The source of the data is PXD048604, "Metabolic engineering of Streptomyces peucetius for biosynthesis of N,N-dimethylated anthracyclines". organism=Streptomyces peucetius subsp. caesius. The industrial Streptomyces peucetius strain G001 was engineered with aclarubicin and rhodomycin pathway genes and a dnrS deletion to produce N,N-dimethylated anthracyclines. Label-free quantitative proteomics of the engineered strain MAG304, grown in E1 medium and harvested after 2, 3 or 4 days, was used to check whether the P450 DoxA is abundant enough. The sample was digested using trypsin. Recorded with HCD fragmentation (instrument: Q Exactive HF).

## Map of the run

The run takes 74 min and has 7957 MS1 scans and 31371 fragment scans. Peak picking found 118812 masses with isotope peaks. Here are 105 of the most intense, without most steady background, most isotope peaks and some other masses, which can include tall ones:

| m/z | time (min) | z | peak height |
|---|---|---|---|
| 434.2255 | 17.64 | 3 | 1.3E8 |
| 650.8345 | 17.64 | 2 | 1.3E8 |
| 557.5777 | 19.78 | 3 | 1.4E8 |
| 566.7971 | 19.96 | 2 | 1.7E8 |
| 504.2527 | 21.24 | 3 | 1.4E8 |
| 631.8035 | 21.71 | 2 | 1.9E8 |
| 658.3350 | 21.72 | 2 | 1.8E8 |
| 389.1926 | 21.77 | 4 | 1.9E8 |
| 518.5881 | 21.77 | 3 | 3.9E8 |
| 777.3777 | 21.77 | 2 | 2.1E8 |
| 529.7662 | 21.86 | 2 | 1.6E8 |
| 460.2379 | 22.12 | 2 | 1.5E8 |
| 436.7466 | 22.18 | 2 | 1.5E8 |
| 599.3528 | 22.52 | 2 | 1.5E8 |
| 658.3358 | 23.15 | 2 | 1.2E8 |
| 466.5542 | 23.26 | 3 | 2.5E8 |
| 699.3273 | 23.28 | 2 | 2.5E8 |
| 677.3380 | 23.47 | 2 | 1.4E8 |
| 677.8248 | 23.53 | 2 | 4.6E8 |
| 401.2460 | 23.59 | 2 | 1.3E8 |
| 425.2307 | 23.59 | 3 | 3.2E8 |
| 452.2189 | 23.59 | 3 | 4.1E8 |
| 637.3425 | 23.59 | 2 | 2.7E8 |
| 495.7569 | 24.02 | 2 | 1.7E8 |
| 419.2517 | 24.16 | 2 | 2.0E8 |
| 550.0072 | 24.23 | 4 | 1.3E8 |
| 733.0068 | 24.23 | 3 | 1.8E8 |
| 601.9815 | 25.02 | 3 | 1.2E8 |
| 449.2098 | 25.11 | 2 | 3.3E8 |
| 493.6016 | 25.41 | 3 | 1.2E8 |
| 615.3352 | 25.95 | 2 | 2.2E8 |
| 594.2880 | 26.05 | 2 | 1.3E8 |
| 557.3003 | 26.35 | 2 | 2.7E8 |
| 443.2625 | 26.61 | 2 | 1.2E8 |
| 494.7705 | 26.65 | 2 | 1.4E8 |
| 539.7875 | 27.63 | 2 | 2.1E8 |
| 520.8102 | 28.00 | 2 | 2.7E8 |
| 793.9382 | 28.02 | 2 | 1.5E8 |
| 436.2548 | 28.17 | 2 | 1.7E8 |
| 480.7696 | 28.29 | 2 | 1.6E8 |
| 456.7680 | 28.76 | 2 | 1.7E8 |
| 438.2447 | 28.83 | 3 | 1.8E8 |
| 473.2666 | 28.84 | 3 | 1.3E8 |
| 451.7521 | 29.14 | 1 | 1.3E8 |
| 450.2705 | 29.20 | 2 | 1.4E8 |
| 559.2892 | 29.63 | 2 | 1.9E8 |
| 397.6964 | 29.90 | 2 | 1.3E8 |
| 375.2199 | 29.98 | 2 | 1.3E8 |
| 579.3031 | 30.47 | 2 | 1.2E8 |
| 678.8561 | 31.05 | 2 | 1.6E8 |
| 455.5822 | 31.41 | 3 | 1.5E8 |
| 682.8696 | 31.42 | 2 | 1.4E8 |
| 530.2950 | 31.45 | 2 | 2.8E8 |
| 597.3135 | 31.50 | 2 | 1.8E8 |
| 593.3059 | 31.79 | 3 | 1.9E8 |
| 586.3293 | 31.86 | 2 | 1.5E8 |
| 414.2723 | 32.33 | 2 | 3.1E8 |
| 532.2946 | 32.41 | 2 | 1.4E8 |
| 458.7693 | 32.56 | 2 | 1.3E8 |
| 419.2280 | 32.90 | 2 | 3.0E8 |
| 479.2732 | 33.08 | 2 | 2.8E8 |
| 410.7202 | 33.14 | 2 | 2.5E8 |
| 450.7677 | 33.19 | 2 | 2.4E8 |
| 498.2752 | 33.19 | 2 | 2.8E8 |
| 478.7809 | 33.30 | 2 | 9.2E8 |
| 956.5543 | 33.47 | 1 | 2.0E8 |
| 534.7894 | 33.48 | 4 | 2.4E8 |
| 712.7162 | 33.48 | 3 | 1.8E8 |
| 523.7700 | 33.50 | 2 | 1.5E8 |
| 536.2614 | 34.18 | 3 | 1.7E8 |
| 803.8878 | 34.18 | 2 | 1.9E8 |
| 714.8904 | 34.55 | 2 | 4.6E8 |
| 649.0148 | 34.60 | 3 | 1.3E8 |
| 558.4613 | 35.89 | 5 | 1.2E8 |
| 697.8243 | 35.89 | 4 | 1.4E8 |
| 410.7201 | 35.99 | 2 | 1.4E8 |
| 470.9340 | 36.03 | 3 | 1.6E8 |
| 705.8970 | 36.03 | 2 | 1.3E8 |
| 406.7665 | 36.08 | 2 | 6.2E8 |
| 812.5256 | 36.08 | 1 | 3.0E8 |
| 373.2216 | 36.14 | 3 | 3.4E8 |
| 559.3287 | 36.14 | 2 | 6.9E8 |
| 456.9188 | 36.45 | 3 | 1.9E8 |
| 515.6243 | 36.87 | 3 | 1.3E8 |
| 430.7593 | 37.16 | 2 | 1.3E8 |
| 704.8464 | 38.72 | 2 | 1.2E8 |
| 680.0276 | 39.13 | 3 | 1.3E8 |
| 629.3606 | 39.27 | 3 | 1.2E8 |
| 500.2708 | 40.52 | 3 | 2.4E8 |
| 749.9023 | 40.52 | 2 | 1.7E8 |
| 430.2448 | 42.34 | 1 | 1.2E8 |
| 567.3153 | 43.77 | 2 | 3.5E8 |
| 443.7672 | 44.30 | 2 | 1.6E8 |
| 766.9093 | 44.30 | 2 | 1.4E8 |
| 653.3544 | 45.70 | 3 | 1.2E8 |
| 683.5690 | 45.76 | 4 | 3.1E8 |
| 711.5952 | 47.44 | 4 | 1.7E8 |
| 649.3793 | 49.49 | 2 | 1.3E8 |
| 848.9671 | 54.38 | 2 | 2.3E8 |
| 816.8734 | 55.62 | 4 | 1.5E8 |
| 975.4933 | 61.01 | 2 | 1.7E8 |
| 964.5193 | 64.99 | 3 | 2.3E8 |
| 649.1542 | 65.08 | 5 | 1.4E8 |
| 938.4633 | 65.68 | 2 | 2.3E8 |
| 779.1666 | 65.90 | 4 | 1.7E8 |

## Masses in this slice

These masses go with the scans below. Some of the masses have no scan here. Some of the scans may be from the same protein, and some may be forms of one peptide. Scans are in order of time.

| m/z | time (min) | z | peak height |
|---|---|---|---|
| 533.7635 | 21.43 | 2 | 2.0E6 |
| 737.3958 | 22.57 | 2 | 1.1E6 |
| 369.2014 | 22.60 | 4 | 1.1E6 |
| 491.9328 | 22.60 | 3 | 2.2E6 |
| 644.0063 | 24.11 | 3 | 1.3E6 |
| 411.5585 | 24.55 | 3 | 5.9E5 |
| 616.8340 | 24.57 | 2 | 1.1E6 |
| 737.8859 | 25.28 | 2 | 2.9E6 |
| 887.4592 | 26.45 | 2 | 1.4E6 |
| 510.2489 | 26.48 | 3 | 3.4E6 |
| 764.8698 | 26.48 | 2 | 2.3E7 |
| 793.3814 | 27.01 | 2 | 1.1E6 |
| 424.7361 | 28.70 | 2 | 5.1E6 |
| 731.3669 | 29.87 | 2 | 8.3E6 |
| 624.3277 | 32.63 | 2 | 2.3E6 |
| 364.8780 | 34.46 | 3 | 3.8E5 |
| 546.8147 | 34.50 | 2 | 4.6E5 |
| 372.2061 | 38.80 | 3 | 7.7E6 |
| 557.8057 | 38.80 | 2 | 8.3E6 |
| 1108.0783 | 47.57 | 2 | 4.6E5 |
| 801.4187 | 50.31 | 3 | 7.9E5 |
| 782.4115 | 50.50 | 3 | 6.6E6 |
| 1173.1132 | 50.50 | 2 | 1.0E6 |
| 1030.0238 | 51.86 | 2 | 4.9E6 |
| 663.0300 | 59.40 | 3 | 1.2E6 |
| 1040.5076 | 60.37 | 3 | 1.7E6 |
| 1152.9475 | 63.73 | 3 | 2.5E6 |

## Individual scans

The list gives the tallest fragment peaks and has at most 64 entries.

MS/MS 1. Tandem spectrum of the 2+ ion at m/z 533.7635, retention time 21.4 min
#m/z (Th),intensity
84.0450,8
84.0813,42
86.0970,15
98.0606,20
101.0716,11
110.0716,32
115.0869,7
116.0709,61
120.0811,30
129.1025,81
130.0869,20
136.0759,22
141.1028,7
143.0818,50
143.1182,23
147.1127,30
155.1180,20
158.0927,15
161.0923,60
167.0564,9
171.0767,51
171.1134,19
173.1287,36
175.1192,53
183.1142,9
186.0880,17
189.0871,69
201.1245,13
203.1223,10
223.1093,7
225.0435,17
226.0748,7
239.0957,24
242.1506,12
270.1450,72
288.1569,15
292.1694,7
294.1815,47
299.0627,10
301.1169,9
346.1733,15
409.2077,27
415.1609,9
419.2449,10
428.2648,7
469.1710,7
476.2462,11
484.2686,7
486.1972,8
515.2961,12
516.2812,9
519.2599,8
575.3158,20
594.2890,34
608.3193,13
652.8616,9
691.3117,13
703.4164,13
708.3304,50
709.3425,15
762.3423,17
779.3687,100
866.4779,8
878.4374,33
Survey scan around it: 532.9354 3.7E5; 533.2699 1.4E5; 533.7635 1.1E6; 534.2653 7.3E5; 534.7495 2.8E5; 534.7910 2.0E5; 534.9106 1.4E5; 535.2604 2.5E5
Ranking:
1. STVANGQDFK | 0.99
Assigned peaks:
* 84.0450 = Imm-Q-NH3
* 84.0813 = Imm-K-NH3
* 101.0716 = Imm-Q
* 120.0811 = Imm-F
* 129.1025 = y1-H2O
* 130.0869 = y1-NH3
* 143.1182 = int. VA-CO
* 147.1127 = y1
* 158.0927 = int. AN-CO
* 161.0923 = a2
* 171.0767 = b2-H2O
* 171.1134 = int. VA
* 173.1287 = int. TV-CO
* 183.1142 = int. TV-H2O
* 186.0880 = int. AN
* 189.0871 = b2
* 201.1245 = int. TV
* 270.1450 = b3-H2O
* 288.1569 = b3
* 294.1815 = y2
* 301.1169 = int. GQD
* 409.2077 = y3
* 415.1609 = int. NGQD
* 519.2599 = y4-H2O
* 594.2890 = y5
* 691.3117 = y6-NH3
* 708.3304 = y6
* 762.3423 = y7-NH3
* 779.3687 = y7
* 878.4374 = y8

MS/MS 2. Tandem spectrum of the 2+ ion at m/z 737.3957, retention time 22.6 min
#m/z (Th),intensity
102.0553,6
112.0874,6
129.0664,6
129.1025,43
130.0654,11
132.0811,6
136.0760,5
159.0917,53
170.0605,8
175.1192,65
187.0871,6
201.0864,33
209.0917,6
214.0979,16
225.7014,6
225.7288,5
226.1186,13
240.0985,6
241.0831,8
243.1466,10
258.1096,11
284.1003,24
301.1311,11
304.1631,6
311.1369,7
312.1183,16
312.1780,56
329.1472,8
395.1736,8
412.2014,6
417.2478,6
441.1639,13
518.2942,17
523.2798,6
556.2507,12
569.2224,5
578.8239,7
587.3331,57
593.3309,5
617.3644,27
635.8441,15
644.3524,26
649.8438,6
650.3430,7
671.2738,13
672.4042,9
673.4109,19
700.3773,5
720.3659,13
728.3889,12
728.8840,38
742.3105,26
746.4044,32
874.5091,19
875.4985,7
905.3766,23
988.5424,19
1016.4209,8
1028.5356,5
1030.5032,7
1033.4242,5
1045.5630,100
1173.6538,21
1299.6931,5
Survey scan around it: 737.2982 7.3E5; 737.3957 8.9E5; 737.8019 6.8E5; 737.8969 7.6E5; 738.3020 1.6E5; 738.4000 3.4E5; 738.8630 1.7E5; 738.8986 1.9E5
Ranking:
1. WNKGNKEVTLER | 0.99
Assigned peaks:
* 102.0553 = Imm-E
* 112.0874 = Imm-R-NH3
* 159.0917 = Imm-W
* 175.1192 = y1
* 243.1466 = int. NK
* 284.1003 = b2-NH3
* 301.1311 = b2
* 304.1631 = y2
* 412.2014 = b3-NH3
* 417.2478 = y3
* 518.2942 = y4
* 523.2798 = y9^2
* 578.8239 = y10-NH3^2
* 587.3331 = y10^2
* 617.3644 = y5
* 635.8441 = y11-NH3^2
* 644.3524 = y11^2
* 650.3430 = b11^2
* 728.3889 = b6
* 728.8840 = p-NH3^2
* 746.4044 = y6
* 874.5091 = y7
* 988.5424 = y8
* 1028.5356 = y9-NH3
* 1045.5630 = y9
* 1173.6538 = y10
* 1299.6931 = b11

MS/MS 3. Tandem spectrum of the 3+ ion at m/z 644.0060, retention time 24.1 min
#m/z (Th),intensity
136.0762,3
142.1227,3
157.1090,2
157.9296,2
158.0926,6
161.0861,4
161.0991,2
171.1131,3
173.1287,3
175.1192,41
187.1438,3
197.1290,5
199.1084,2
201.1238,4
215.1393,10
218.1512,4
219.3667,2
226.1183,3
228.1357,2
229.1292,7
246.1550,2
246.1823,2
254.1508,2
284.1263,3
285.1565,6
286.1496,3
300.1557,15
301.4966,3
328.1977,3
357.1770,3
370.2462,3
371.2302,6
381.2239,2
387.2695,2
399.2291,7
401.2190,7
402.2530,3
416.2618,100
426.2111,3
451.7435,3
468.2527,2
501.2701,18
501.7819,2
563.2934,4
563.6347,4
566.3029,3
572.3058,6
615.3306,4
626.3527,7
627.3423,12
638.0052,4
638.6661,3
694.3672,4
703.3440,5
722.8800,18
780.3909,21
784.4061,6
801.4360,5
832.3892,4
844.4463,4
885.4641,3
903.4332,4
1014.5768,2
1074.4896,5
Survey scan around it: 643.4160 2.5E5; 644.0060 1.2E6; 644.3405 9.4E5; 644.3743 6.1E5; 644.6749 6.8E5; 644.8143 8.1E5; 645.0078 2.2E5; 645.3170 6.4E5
Ranking:
1. ELKDGGTVEVTPTSAGGRR | 0.99
Assigned peaks:
* 157.1090 = y1-H2O
* 158.0926 = y1-NH3
* 175.1192 = y1
* 215.1393 = a2
* 300.1557 = int. TPT
* 357.1770 = int. PTSA
* 371.2302 = b3
* 401.2190 = y8^2
* 451.7435 = y9^2
* 468.2527 = b4-H2O
* 501.2701 = y10^2
* 563.2934 = y17^3
* 615.3306 = y12^2
* 638.0052 = p-H2O^3
* 694.3672 = y14^2
* 722.8800 = y15^2
* 780.3909 = y16^2
* 784.4061 = y8-NH3
* 801.4360 = y8
* 844.4463 = y17^2
* 885.4641 = y9-NH3
Further peaks fit a co-eluting peptide: LTGNAEMAPADAK, 2+, precursor 644.82. Ions: y2 218.1512, y6 572.3058, y7 703.3440, y8 832.3892, y11 1074.4896

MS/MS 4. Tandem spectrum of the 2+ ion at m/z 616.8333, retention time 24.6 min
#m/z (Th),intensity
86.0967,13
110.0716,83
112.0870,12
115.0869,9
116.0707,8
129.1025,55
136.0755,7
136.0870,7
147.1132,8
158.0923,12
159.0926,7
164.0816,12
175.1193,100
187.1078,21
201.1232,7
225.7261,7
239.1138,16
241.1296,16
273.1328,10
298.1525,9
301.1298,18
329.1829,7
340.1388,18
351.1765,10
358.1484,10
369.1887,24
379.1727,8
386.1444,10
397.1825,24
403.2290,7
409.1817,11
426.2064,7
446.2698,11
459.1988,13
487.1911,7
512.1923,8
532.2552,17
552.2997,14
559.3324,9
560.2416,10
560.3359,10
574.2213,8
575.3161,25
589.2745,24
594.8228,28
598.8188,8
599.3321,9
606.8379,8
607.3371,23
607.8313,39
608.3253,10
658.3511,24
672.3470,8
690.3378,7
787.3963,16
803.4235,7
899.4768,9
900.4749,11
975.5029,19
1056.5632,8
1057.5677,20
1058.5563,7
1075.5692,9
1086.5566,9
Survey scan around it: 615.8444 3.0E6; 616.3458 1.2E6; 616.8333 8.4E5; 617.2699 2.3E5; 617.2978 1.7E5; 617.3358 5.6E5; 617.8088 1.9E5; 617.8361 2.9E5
Ranking:
1. TRTALDEATVR | 0.99
Assigned peaks:
* 86.0967 = Imm-L/I
* 112.0870 = Imm-R-NH3
* 158.0923 = y1-NH3
* 175.1193 = y1
* 241.1296 = b2-NH3
* 446.2698 = y4
* 575.3161 = y5
* 607.8313 = p-H2O^2
* 608.3253 = p-NH3^2
* 658.3511 = b6
* 690.3378 = y6
* 787.3963 = b7
* 803.4235 = y7
* 975.5029 = y9
* 1058.5563 = b10

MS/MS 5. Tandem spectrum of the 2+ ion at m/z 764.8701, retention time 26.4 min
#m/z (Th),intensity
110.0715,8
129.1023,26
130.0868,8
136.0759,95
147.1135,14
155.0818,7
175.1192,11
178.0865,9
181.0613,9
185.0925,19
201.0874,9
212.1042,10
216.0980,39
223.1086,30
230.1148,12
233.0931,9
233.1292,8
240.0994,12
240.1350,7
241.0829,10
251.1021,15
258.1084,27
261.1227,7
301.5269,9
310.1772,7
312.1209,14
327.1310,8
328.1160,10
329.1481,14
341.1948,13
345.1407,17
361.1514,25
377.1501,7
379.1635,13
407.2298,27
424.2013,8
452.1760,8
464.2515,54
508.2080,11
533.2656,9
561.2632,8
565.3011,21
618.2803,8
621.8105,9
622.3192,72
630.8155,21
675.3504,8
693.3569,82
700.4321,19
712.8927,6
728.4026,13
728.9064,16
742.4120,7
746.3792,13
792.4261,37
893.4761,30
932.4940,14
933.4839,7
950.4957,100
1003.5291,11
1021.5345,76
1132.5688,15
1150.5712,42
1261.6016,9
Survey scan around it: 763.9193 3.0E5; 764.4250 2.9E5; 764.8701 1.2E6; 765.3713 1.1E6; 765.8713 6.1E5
Ranking:
1. YSQEAGTVAGTGPYK | 0.99
Assigned peaks:
* 129.1023 = y1-H2O
* 130.0868 = y1-NH3
* 136.0759 = Imm-Y
* 147.1135 = y1
* 155.0818 = int. GP
* 201.0874 = int. EA
* 212.1042 = int. AGT-H2O
* 216.0980 = int. SQ
* 223.1086 = a2
* 230.1148 = int. AGT
* 233.0931 = b2-H2O
* 233.1292 = int. PY-CO
* 240.0994 = int. QE-H2O
* 251.1021 = b2
* 258.1084 = int. QE
* 261.1227 = int. PY
* 310.1772 = y2
* 327.1310 = int. SQE-H2O
* 329.1481 = int. QEA
* 345.1407 = int. SQE
* 361.1514 = b3-H2O
* 379.1635 = b3
* 407.2298 = y3
* 464.2515 = y4
* 508.2080 = b4
* 565.3011 = y5
* 622.3192 = y6
* 630.8155 = y13-H2O^2
* 675.3504 = y7-H2O
* 693.3569 = y7
* 792.4261 = y8
* 893.4761 = y9
* 932.4940 = y10-H2O
* 950.4957 = y10
* 1003.5291 = y11-H2O
* 1021.5345 = y11
* 1132.5688 = y12-H2O
* 1150.5712 = y12
* 1261.6016 = y13-NH3

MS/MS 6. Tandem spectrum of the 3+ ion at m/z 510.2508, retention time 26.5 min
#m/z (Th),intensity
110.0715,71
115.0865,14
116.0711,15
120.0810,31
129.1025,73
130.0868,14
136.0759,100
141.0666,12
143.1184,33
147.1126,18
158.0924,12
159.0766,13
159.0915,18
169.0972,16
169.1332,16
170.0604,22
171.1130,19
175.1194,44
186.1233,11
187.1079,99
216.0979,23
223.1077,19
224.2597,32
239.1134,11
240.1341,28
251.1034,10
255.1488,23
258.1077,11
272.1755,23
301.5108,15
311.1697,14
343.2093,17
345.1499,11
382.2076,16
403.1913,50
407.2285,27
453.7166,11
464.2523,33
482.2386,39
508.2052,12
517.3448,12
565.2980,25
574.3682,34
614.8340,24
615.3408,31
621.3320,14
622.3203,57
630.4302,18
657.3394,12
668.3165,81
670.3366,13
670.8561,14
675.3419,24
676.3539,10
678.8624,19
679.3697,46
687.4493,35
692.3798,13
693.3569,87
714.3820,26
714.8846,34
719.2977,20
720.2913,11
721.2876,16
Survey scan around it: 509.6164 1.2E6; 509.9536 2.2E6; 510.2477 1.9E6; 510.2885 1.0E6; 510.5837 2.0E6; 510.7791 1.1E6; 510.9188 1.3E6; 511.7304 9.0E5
Same neutral mass as scan 5, in a different charge state and at about the same time. Recurring here: that scan's b2, b4, y1, y3, y4, y5, y6 and y7.
Ranking:
1. YSQEAGTVAGTGPYK | 0.99
Assigned peaks:
* 129.1025 = y1-H2O
* 130.0868 = y1-NH3
* 136.0759 = Imm-Y
* 147.1126 = y1
* 216.0979 = int. GTG
* 223.1077 = a2
* 251.1034 = b2
* 258.1077 = int. EAG
* 407.2285 = y3
* 464.2523 = y4
* 508.2052 = b4
* 565.2980 = y5
* 622.3203 = y6
* 675.3419 = y7-H2O
* 693.3569 = y7
* 719.2977 = b7-H2O
* 720.2913 = b7-NH3

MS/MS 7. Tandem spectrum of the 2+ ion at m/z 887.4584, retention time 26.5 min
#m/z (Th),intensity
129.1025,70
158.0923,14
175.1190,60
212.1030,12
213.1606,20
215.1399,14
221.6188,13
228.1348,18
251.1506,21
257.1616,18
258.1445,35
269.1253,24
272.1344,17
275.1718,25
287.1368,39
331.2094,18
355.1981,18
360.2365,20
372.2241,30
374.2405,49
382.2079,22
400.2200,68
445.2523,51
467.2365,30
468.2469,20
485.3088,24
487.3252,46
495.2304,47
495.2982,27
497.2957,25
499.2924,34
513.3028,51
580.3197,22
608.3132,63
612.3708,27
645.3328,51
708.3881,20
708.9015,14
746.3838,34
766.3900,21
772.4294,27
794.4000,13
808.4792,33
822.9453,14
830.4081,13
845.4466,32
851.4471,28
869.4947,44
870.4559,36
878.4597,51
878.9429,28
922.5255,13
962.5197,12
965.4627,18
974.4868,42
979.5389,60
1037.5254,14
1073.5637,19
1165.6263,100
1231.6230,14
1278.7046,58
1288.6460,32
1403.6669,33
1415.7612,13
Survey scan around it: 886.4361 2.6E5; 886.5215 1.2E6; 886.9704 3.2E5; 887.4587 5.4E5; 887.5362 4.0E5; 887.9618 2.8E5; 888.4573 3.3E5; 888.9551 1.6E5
Compared with scan 3, this peptide measures about 156.09 Da lighter. Recurring here: that scan's y1. Moved by the same mass, divided by the ion's charge: scan 3's y8 to 645.3328 (y7 here), y17^2 to 766.3900 (y16^2 here).
Ranking:
1. ELKDGGTVEVTPTSAGGR | 0.99
Assigned peaks:
* 158.0923 = y1-NH3
* 175.1190 = y1
* 215.1399 = a2
* 258.1445 = int. GTV
* 272.1344 = y3-NH3
* 468.2469 = b4-H2O
* 645.3328 = y7
* 746.3838 = y8
* 766.3900 = y16^2
* 822.9453 = y17^2
* 845.4466 = y9
* 878.4597 = p-H2O^2
* 878.9429 = p-NH3^2
* 974.4868 = y10
* 1073.5637 = y11
* 1231.6230 = y13
* 1288.6460 = y14
* 1403.6669 = y15

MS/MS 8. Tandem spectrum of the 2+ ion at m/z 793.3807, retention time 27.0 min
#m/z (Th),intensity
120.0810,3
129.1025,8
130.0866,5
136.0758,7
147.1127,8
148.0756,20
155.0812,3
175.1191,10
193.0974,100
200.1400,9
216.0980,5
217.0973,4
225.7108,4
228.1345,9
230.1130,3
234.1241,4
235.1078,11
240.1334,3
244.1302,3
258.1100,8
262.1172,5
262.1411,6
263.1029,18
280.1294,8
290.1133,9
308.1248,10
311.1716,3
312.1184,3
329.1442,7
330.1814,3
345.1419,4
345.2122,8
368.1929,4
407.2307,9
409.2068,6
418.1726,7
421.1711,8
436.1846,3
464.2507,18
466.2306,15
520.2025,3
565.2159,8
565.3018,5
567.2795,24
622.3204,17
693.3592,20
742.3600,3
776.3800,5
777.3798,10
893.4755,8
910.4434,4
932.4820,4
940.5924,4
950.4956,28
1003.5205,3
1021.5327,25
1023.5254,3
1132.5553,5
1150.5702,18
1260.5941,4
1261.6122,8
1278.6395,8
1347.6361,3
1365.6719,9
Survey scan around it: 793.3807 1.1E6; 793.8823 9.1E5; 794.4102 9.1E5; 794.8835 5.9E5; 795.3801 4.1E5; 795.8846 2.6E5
Relative to scan 6, this peptide measures about 57.02 Da heavier. The peaks in common include that scan's y1, y3, y4, y5, y6 and y7. Moved by the same mass: scan 6's b2 to 308.1248.
Ranking:
1. [+57.0215]-YSQEAGTVAGTGPYK | 0.80
Assigned peaks:
* 129.1025 = y1-H2O
* 130.0866 = y1-NH3
* 136.0758 = Imm-Y
* 147.1127 = y1
* 155.0812 = int. GP
* 193.0974 = a1
* 216.0980 = int. SQ
* 228.1345 = int. VAG
* 230.1130 = int. AGT
* 258.1100 = int. QE
* 280.1294 = a2
* 290.1133 = b2-H2O
* 308.1248 = b2
* 329.1442 = int. QEA
* 345.1419 = int. SQE
* 407.2307 = y3
* 418.1726 = b3-H2O
* 436.1846 = b3
* 464.2507 = y4
* 565.3018 = y5
* 567.2795 = y12-NH3^2
* 622.3204 = y6
* 693.3592 = y7
* 893.4755 = y9
* 932.4820 = y10-H2O
* 950.4956 = y10
* 1003.5205 = y11-H2O
* 1021.5327 = y11
* 1132.5553 = y12-H2O
* 1150.5702 = y12
* 1261.6122 = y13-NH3
* 1278.6395 = y13
* 1365.6719 = y14

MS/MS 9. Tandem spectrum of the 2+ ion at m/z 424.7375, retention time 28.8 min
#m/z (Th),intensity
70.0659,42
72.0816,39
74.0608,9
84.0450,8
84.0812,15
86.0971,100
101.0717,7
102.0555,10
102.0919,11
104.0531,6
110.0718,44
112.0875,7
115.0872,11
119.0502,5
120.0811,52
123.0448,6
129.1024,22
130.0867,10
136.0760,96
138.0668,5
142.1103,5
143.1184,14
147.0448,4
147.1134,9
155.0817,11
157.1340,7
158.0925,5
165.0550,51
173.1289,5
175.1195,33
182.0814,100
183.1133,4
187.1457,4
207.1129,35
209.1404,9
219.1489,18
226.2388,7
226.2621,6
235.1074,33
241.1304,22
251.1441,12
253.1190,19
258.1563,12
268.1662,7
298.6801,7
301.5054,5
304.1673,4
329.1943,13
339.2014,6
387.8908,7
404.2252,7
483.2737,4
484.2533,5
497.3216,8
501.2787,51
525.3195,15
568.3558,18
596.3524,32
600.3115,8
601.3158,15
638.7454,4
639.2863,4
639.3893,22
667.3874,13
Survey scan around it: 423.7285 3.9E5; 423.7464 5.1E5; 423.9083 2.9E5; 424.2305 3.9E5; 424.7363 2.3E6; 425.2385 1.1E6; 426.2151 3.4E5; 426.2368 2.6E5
Ranking:
1. YAIPSAAR | 0.95
Assigned peaks:
* 70.0659 = Imm-P
* 86.0971 = Imm-L/I
* 112.0875 = Imm-R-NH3
* 136.0760 = Imm-Y
* 158.0925 = y1-NH3
* 175.1195 = y1
* 207.1129 = a2
* 235.1074 = b2
* 251.1441 = y5^2
* 298.6801 = y6-H2O^2
* 404.2252 = y4
* 483.2737 = y5-H2O
* 484.2533 = y5-NH3
* 501.2787 = y5
* 596.3524 = y6-H2O
* 667.3874 = y7-H2O

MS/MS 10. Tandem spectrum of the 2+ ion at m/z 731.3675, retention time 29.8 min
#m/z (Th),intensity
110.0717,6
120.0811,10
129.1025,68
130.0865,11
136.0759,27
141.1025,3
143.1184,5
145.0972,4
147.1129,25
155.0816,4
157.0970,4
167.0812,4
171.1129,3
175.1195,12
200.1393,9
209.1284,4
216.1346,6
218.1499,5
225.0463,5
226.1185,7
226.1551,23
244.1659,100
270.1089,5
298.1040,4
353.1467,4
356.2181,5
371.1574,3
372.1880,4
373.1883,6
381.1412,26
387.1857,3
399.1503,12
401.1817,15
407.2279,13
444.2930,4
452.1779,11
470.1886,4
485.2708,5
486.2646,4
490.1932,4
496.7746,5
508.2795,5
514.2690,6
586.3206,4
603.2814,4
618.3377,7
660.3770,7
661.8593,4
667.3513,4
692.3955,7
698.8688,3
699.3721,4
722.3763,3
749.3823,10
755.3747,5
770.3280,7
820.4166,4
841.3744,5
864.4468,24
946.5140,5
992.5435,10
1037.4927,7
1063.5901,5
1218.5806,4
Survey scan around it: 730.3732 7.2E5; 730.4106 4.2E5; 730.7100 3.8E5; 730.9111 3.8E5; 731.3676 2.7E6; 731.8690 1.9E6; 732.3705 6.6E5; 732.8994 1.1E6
Ranking:
1. [-17.0265]-QDATAKGDAITYPK | 0.99
Assigned peaks:
* 129.1025 = y1-H2O
* 130.0865 = y1-NH3
* 136.0759 = Imm-Y
* 147.1129 = y1
* 200.1393 = int. AK
* 226.1551 = y2-H2O
* 244.1659 = y2
* 270.1089 = a3
* 298.1040 = b3
* 371.1574 = a4
* 372.1880 = int. AKGD
* 381.1412 = b4-H2O
* 399.1503 = b4
* 407.2279 = y3
* 452.1779 = b5-H2O
* 470.1886 = b5
* 496.7746 = y9^2
* 508.2795 = y4
* 618.3377 = y12^2
* 692.3955 = y6
* 770.3280 = b8
* 841.3744 = b9
* 864.4468 = y8
* 992.5435 = y9
* 1037.4927 = b11-H2O
* 1063.5901 = y10
* 1218.5806 = b12

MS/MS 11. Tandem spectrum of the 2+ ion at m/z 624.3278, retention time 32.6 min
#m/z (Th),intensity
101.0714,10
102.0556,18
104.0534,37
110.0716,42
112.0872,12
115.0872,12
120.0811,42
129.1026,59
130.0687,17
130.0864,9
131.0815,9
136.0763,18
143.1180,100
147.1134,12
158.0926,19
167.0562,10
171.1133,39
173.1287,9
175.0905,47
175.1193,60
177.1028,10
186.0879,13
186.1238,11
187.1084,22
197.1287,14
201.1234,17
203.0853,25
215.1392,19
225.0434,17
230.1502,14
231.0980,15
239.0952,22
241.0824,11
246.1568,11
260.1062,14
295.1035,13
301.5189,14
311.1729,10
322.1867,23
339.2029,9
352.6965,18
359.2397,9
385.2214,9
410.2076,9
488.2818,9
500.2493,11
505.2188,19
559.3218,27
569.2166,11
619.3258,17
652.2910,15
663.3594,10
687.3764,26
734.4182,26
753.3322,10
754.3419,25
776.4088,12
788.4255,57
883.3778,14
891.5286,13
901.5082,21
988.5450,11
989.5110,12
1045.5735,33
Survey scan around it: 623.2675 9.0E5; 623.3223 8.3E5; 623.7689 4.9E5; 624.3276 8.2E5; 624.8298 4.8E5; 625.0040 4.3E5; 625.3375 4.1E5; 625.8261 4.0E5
Ranking:
1. MAGSLTQAEIAR | 0.99
Assigned peaks:
* 101.0714 = Imm-Q
* 102.0556 = Imm-E
* 104.0534 = Imm-M
* 112.0872 = Imm-R-NH3
* 158.0926 = y1-NH3
* 175.0905 = a2
* 175.1193 = y1
* 203.0853 = b2
* 246.1568 = y2
* 260.1062 = b3
* 359.2397 = y3
* 488.2818 = y4
* 559.3218 = y5
* 687.3764 = y6
* 788.4255 = y7
* 901.5082 = y8
* 988.5450 = y9
* 1045.5735 = y10

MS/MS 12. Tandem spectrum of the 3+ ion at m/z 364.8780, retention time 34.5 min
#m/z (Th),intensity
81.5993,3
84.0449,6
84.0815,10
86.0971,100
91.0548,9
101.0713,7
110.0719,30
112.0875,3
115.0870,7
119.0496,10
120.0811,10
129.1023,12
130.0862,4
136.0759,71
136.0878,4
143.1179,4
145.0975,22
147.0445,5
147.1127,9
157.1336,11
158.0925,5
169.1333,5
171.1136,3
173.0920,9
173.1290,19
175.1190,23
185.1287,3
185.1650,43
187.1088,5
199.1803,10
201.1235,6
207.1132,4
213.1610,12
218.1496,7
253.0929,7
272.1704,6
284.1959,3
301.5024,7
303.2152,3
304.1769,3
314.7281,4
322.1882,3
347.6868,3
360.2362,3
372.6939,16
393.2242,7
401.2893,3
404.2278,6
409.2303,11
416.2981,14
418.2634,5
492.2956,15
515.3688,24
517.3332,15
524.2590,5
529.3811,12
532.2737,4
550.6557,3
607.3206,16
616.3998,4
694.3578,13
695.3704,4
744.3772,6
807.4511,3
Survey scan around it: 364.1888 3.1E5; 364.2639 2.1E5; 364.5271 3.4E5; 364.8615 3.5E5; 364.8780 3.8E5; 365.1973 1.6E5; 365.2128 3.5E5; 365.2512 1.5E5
Ranking:
1. TALLGLDHPR | 0.99
Assigned peaks:
* 86.0971 = Imm-L/I
* 110.0719 = Imm-H
* 112.0875 = Imm-R-NH3
* 145.0975 = a2
* 158.0925 = y1-NH3
* 173.0920 = b2
* 175.1190 = y1
* 272.1704 = y2
* 284.1959 = int. LLG
* 347.6868 = y6^2
* 404.2278 = y7^2
* 409.2303 = y3
* 524.2590 = y4
* 694.3578 = y6
* 807.4511 = y7

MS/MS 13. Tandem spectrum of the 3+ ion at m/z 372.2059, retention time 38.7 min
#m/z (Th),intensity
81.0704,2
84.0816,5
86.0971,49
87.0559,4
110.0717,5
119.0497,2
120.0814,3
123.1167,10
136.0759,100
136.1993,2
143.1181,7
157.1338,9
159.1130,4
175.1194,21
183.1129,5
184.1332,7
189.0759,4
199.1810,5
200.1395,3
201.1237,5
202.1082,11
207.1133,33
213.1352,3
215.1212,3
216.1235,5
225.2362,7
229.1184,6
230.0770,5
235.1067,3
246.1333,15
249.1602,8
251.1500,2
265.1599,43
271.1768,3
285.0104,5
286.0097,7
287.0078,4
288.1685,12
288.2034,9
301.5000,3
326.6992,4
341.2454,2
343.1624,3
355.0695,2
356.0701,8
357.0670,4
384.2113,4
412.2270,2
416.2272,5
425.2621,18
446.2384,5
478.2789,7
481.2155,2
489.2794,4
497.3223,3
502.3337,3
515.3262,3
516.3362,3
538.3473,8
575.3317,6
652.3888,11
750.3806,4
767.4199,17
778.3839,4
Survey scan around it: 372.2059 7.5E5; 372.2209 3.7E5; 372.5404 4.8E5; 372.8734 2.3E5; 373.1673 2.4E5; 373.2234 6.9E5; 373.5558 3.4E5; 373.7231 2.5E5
Ranking:
1. AYLDNLHIR | 0.99
Assigned peaks:
* 86.0971 = Imm-L/I
* 87.0559 = Imm-N
* 110.0717 = Imm-H
* 136.0759 = Imm-Y
* 175.1194 = y1
* 201.1237 = int. LD-CO
* 207.1133 = a2
* 213.1352 = y3^2
* 229.1184 = int. LD
* 230.0770 = int. DN
* 235.1067 = b2
* 251.1500 = int. LH
* 271.1768 = y2-NH3
* 288.2034 = y2
* 326.6992 = y5^2
* 343.1624 = int. LDN
* 384.2113 = y6^2
* 425.2621 = y3
* 478.2789 = int. NLHI
* 538.3473 = y4
* 652.3888 = y5
* 767.4199 = y6

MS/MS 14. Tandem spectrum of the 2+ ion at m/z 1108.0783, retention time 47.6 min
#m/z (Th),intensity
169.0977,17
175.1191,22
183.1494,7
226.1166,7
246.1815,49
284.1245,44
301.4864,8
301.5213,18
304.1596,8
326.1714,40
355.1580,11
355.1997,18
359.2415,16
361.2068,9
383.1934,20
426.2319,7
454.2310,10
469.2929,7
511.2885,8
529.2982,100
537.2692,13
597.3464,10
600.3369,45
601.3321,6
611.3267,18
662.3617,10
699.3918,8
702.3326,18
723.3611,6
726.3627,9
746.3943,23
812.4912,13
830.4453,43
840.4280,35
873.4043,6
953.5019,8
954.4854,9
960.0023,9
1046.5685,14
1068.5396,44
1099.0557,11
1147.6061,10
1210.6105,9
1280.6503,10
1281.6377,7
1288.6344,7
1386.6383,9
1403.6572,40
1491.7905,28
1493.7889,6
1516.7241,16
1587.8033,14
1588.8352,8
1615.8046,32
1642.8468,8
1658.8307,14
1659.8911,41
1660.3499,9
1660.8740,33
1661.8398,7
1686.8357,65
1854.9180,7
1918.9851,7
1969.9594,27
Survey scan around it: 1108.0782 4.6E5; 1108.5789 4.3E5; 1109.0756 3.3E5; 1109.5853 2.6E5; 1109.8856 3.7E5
Ranking:
1. RQALQAGDIDGYDLVAPADVK | 0.99
Assigned peaks:
* 169.0977 = int. AP
* 246.1815 = y2
* 284.1245 = int. PAD
* 355.1580 = int. APAD
* 361.2068 = y3
* 383.1934 = int. PADV
* 469.2929 = b4
* 511.2885 = y5-H2O
* 529.2982 = y5
* 537.2692 = y10-NH3^2
* 597.3464 = b5
* 600.3369 = y6
* 699.3918 = y7
* 702.3326 = b13^2
* 812.4912 = y8
* 840.4280 = b8
* 953.5019 = b9
* 1068.5396 = b10
* 1099.0557 = p-H2O^2
* 1147.6061 = y11
* 1288.6344 = b12
* 1386.6383 = b13-NH3
* 1403.6572 = b13
* 1516.7241 = b14
* 1587.8033 = a15
* 1615.8046 = b15
* 1686.8357 = b16
* 1854.9180 = b18
* 1969.9594 = b19

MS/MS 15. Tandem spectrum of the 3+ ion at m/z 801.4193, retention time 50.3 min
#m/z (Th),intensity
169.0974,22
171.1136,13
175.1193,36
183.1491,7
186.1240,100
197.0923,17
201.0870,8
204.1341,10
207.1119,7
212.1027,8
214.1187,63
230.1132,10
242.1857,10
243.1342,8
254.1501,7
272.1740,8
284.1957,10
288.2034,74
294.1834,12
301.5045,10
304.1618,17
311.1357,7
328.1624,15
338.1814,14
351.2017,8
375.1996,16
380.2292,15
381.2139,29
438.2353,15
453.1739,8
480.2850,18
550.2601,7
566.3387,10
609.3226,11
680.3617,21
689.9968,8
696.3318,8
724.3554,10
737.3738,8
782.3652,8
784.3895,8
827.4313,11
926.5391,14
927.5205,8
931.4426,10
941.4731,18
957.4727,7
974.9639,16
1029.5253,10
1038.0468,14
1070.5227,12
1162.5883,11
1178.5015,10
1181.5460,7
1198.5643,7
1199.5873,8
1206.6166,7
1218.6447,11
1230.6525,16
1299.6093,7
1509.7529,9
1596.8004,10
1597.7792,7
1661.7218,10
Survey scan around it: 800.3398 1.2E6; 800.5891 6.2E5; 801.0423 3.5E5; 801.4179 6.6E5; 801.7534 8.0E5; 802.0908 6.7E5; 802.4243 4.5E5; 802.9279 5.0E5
Ranking:
1. NVNPPK[+57.0215]VSPLTQENFAEVSFK | 0.70
Assigned peaks:
* 186.1240 = a2
* 197.0923 = b2-NH3
* 201.0870 = int. AE
* 212.1027 = int. NP
* 214.1187 = b2
* 230.1132 = int. TQ
* 294.1834 = y2
* 311.1357 = b3-NH3
* 328.1624 = b3
* 380.2292 = int. PPK[+57.0215]
* 381.2139 = y3
* 438.2353 = b8-H2O^2
* 480.2850 = y4
* 609.3226 = y5
* 680.3617 = y6
* 827.4313 = y7
* 941.4731 = y8
* 1029.5253 = y18-NH3^2
* 1038.0468 = y18^2
* 1070.5227 = y9
* 1181.5460 = y10-NH3
* 1198.5643 = y10
* 1299.6093 = y11
* 1509.7529 = y13
* 1596.8004 = y14

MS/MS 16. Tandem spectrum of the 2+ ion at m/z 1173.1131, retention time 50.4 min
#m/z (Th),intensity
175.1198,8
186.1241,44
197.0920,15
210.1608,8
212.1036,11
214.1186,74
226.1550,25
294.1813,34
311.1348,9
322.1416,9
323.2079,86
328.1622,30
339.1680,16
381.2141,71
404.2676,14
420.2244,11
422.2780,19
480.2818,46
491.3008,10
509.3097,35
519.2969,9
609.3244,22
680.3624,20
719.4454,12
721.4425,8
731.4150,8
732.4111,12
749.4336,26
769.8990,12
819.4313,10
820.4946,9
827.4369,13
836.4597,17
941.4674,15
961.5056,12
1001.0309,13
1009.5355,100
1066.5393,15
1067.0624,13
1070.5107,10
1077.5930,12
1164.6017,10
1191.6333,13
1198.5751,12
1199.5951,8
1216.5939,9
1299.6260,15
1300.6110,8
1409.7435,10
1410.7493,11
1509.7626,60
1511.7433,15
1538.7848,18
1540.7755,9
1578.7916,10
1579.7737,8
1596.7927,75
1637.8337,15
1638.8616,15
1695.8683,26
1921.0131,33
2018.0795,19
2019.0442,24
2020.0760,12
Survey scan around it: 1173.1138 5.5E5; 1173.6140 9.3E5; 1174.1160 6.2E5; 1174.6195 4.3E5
Ranking:
1. NVNPPKVSPLTQENFAEVSFK | 0.99
Assigned peaks:
* 186.1241 = a2
* 197.0920 = b2-NH3
* 212.1036 = int. NP
* 214.1186 = b2
* 226.1550 = int. PK
* 294.1813 = y2
* 311.1348 = b3-NH3
* 323.2079 = int. PPK
* 328.1622 = b3
* 381.2141 = y3
* 422.2780 = int. PPKV
* 480.2818 = y4
* 509.3097 = int. PPKVS
* 609.3244 = y5
* 680.3624 = y6
* 731.4150 = b7-H2O
* 732.4111 = b7-NH3
* 749.4336 = b7
* 819.4313 = b8-NH3
* 827.4369 = y7
* 836.4597 = b8
* 941.4674 = y8
* 1001.0309 = y18-NH3^2
* 1009.5355 = y18^2
* 1070.5107 = y9
* 1164.6017 = p-NH3^2
* 1198.5751 = y10
* 1299.6260 = y11
* 1509.7626 = y13
* 1578.7916 = y14-H2O
* 1579.7737 = y14-NH3
* 1596.7927 = y14
* 1695.8683 = y15
* 1921.0131 = y17
* 2018.0795 = y18

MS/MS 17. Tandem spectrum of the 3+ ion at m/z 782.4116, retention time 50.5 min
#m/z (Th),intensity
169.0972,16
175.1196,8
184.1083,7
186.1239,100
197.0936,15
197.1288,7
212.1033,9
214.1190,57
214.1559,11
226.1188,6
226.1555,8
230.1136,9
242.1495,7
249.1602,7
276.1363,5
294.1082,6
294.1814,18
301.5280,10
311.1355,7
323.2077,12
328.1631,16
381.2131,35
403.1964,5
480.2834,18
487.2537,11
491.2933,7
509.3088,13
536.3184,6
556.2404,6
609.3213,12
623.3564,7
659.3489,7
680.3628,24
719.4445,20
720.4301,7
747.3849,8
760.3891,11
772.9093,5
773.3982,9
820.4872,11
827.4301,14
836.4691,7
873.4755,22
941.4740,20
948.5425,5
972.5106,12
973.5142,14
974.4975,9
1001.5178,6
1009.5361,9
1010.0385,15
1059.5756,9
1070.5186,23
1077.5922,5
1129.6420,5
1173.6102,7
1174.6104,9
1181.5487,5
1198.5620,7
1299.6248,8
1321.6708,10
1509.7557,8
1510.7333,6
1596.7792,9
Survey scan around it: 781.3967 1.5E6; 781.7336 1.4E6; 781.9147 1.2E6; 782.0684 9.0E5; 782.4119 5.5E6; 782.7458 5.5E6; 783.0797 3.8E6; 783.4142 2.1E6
The same neutral mass as scan 16, at another charge and at about the same time. The peaks in common include that scan's y7, y8, y9, y10, y11, y13, y14 and y18^2.
Ranking:
1. NVNPPKVSPLTQENFAEVSFK | 0.99
Assigned peaks:
* 184.1083 = int. NP-CO
* 186.1239 = a2
* 197.0936 = b2-NH3
* 212.1033 = int. NP
* 214.1190 = b2
* 226.1555 = int. PK
* 230.1136 = int. TQ
* 294.1814 = y2
* 311.1355 = b3-NH3
* 323.2077 = int. PPK
* 328.1631 = b3
* 381.2131 = y3
* 480.2834 = y4
* 509.3088 = int. PPKVS
* 609.3213 = y5
* 680.3628 = y6
* 827.4301 = y7
* 836.4691 = b8
* 941.4740 = y8
* 974.4975 = b18-NH3^2
* 1009.5361 = y18^2
* 1010.0385 = y18^2 13C
* 1070.5186 = y9
* 1129.6420 = b11-H2O
* 1181.5487 = y10-NH3
* 1198.5620 = y10
* 1299.6248 = y11
* 1509.7557 = y13
* 1596.7792 = y14

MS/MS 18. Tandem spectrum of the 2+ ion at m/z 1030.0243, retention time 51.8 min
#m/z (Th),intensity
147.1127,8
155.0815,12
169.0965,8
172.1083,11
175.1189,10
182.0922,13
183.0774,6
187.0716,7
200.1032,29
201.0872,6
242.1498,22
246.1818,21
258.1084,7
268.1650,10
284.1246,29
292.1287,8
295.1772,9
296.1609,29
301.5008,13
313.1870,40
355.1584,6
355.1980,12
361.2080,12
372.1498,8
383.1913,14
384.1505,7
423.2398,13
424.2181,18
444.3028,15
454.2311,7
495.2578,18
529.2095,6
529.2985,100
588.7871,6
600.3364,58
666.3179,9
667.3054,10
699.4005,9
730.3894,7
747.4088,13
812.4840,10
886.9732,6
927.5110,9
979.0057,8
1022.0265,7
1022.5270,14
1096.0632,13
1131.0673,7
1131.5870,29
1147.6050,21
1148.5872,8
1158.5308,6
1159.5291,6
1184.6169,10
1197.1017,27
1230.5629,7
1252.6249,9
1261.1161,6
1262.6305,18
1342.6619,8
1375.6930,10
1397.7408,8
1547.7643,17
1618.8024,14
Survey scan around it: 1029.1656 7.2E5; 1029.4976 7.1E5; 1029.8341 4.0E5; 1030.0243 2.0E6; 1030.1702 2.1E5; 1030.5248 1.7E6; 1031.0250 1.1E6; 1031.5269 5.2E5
Compared with scan 14, the neutral mass is about 156.11 Da lighter. Shared peaks include scan 14's y2, y3, y5, y6, y7, y8 and y11. Moved by the same mass: scan 14's b4 to 313.1870 (b3 here).
Ranking:
1. QALQAGDIDGYDLVAPADVK | 0.99
Assigned peaks:
* 147.1127 = y1
* 169.0965 = int. AP
* 172.1083 = a2
* 182.0922 = b2-H2O
* 183.0774 = b2-NH3
* 187.0716 = int. AD
* 200.1032 = b2
* 242.1498 = int. LQ
* 246.1818 = y2
* 268.1650 = int. VAP
* 284.1246 = int. PAD
* 295.1772 = b3-H2O
* 296.1609 = b3-NH3
* 313.1870 = b3
* 355.1584 = int. APAD
* 361.2080 = y3
* 372.1498 = int. QAGD
* 383.1913 = int. PADV
* 423.2398 = b4-H2O
* 424.2181 = b4-NH3
* 495.2578 = b5-NH3
* 529.2985 = y5
* 600.3364 = y6
* 666.3179 = b7-H2O
* 667.3054 = b7-NH3
* 699.4005 = y7
* 812.4840 = y8
* 927.5110 = y9
* 1147.6050 = y11
* 1262.6305 = y12
* 1375.6930 = y13
* 1547.7643 = y15
* 1618.8024 = y16

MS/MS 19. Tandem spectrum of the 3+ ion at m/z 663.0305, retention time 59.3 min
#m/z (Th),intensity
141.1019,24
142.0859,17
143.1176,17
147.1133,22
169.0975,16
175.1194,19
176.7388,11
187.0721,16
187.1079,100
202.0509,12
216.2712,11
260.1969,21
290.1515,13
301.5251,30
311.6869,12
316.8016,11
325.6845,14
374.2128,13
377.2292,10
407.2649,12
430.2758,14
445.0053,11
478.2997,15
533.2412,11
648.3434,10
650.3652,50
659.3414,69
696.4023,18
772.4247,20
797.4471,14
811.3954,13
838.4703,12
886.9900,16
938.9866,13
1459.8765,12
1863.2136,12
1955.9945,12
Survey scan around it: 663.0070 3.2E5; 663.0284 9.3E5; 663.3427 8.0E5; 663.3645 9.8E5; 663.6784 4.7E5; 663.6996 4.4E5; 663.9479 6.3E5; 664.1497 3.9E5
Ranking:
1. DVPADRPLPAGTTFAAFLK | 0.90
Assigned peaks:
* 147.1133 = y1
* 187.1079 = a2
* 260.1969 = y2
* 290.1515 = int. FAA
* 407.2649 = y3
* 478.2997 = y4
* 650.3652 = int. PADRPL
* 696.4023 = y6
* 797.4471 = y7
* 838.4703 = y16^2
* 886.9900 = y17^2

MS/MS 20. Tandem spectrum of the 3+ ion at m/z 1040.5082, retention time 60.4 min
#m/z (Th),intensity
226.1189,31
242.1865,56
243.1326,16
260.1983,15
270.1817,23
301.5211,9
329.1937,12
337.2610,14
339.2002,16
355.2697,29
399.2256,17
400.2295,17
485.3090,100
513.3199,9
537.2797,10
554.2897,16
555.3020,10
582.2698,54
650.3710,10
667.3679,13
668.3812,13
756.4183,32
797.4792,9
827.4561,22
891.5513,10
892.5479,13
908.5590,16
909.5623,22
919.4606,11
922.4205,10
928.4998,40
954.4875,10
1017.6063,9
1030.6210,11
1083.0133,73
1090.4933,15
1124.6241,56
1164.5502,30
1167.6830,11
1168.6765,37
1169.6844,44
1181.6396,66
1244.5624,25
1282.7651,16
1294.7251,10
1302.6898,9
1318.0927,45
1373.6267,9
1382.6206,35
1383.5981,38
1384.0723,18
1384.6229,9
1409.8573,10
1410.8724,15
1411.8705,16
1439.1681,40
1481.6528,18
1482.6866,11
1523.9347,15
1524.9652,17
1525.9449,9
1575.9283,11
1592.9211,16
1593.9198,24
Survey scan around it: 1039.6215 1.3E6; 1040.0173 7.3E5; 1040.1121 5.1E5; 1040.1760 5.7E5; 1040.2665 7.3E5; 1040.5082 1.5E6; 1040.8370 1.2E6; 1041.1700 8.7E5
Ranking:
1. LKIEFC[+57.0215]YPTEVTRPYMPAPQDMFER as its M+1 isotope | 0.99
Assigned peaks:
* 226.1189 = y3^2
* 242.1865 = b2
* 337.2610 = b3-H2O
* 355.2697 = b3
* 582.2698 = y4
* 922.4205 = y7
* 954.4875 = b7
* 1083.0133 = y18^2
* 1090.4933 = y9
* 1164.5502 = y19^2
* 1244.5624 = y20^2
* 1318.0927 = y21^2
* 1373.6267 = y22-H2O^2
* 1382.6206 = y22^2
* 1384.6229 = y11
* 1439.1681 = y23^2
* 1481.6528 = y12

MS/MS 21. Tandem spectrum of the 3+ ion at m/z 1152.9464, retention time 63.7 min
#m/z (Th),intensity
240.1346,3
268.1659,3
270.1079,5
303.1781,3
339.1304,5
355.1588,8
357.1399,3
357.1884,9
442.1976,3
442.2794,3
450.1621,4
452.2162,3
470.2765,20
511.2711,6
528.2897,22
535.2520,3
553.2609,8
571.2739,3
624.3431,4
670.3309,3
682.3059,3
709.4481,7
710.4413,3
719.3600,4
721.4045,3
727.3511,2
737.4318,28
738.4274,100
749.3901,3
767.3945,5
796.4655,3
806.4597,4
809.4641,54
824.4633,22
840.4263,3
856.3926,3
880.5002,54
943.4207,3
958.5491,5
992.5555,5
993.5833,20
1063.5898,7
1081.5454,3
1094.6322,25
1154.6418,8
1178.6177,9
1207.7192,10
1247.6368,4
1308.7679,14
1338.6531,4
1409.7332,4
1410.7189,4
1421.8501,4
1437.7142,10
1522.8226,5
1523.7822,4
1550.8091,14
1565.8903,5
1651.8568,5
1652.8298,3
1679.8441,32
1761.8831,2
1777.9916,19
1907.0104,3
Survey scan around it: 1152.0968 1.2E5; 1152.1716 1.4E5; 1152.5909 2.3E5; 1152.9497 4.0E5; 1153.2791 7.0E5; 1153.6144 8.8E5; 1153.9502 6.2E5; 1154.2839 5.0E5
Ranking: unknown

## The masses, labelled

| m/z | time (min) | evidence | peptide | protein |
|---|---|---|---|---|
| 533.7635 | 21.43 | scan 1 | STVANGQDFK | - |
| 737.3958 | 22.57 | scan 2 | WNKGNKEVTLER | ABC transporter substrate-binding protein (A0ABY6IC16) |
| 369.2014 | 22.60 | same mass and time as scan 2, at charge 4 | WNKGNKEVTLER | ABC transporter substrate-binding protein (A0ABY6IC16) |
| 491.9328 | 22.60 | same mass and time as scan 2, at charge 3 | WNKGNKEVTLER | ABC transporter substrate-binding protein (A0ABY6IC16) |
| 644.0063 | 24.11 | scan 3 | ELKDGGTVEVTPTSAGGRR | ROK family transcriptional regulator (A0ABY6IDM1) |
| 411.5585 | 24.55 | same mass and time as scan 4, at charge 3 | TRTALDEATVR | - |
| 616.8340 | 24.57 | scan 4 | TRTALDEATVR | - |
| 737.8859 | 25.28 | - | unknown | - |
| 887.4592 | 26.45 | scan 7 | ELKDGGTVEVTPTSAGGR | ROK family transcriptional regulator (A0ABY6IDM1) |
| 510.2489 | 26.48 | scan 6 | YSQEAGTVAGTGPYK | ABC transporter substrate-binding protein (A0ABY6IC16) |
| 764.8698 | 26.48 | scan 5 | YSQEAGTVAGTGPYK | ABC transporter substrate-binding protein (A0ABY6IC16) |
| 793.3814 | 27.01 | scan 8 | [+57.0215]-YSQEAGTVAGTGPYK (uncertain) | ABC transporter substrate-binding protein (A0ABY6IC16), if the peptide is right |
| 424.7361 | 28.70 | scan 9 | YAIPSAAR | ROK family transcriptional regulator (A0ABY6IDM1) |
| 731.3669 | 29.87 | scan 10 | [-17.0265]-QDATAKGDAITYPK | ABC transporter substrate-binding protein (A0ABY6IC16) |
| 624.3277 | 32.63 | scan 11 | MAGSLTQAEIAR | ROK family transcriptional regulator (A0ABY6IDM1) |
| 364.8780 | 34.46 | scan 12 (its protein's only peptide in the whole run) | TALLGLDHPR | non-specific serine/threonine protein kinase (A0ABY6I8V1) (rests on one peptide) |
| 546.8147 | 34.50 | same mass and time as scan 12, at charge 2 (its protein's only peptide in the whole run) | TALLGLDHPR | non-specific serine/threonine protein kinase (A0ABY6I8V1) (rests on one peptide) |
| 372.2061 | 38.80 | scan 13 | AYLDNLHIR | - |
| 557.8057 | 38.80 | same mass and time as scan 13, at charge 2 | AYLDNLHIR | - |
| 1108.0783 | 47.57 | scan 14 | RQALQAGDIDGYDLVAPADVK | ABC transporter substrate-binding protein (A0ABY6IC16) |
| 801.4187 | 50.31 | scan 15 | NVNPPK[+57.0215]VSPLTQENFAEVSFK (uncertain) | ABC transporter substrate-binding protein (A0ABY6IC16), if the peptide is right |
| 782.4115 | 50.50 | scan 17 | NVNPPKVSPLTQENFAEVSFK | ABC transporter substrate-binding protein (A0ABY6IC16) |
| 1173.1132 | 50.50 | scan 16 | NVNPPKVSPLTQENFAEVSFK | ABC transporter substrate-binding protein (A0ABY6IC16) |
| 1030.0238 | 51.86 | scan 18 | QALQAGDIDGYDLVAPADVK | ABC transporter substrate-binding protein (A0ABY6IC16) |
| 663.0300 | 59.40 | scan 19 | DVPADRPLPAGTTFAAFLK | - |
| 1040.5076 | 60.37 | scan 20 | LKIEFC[+57.0215]YPTEVTRPYMPAPQDMFER as its M+1 isotope | ABC transporter substrate-binding protein (A0ABY6IC16) |
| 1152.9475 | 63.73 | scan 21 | unknown | - |

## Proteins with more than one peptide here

- Scans 2, 5, 6, 10, 14, 16, 17, 18 and 20: 7 peptides of ABC transporter substrate-binding protein (OGH68_25845, A0ABY6IC16). These scans cover residues 209-237, 241-252, 278-298, 395-419 and 535-555 of its 555 residues. Scans 8 and 15 may belong here too.
- Scans 3, 7, 9 and 11: 4 peptides of ROK family transcriptional regulator (OGH68_29055, A0ABY6IDM1). These scans cover residues 24-35, 50-68 and 348-355 of its 402 residues.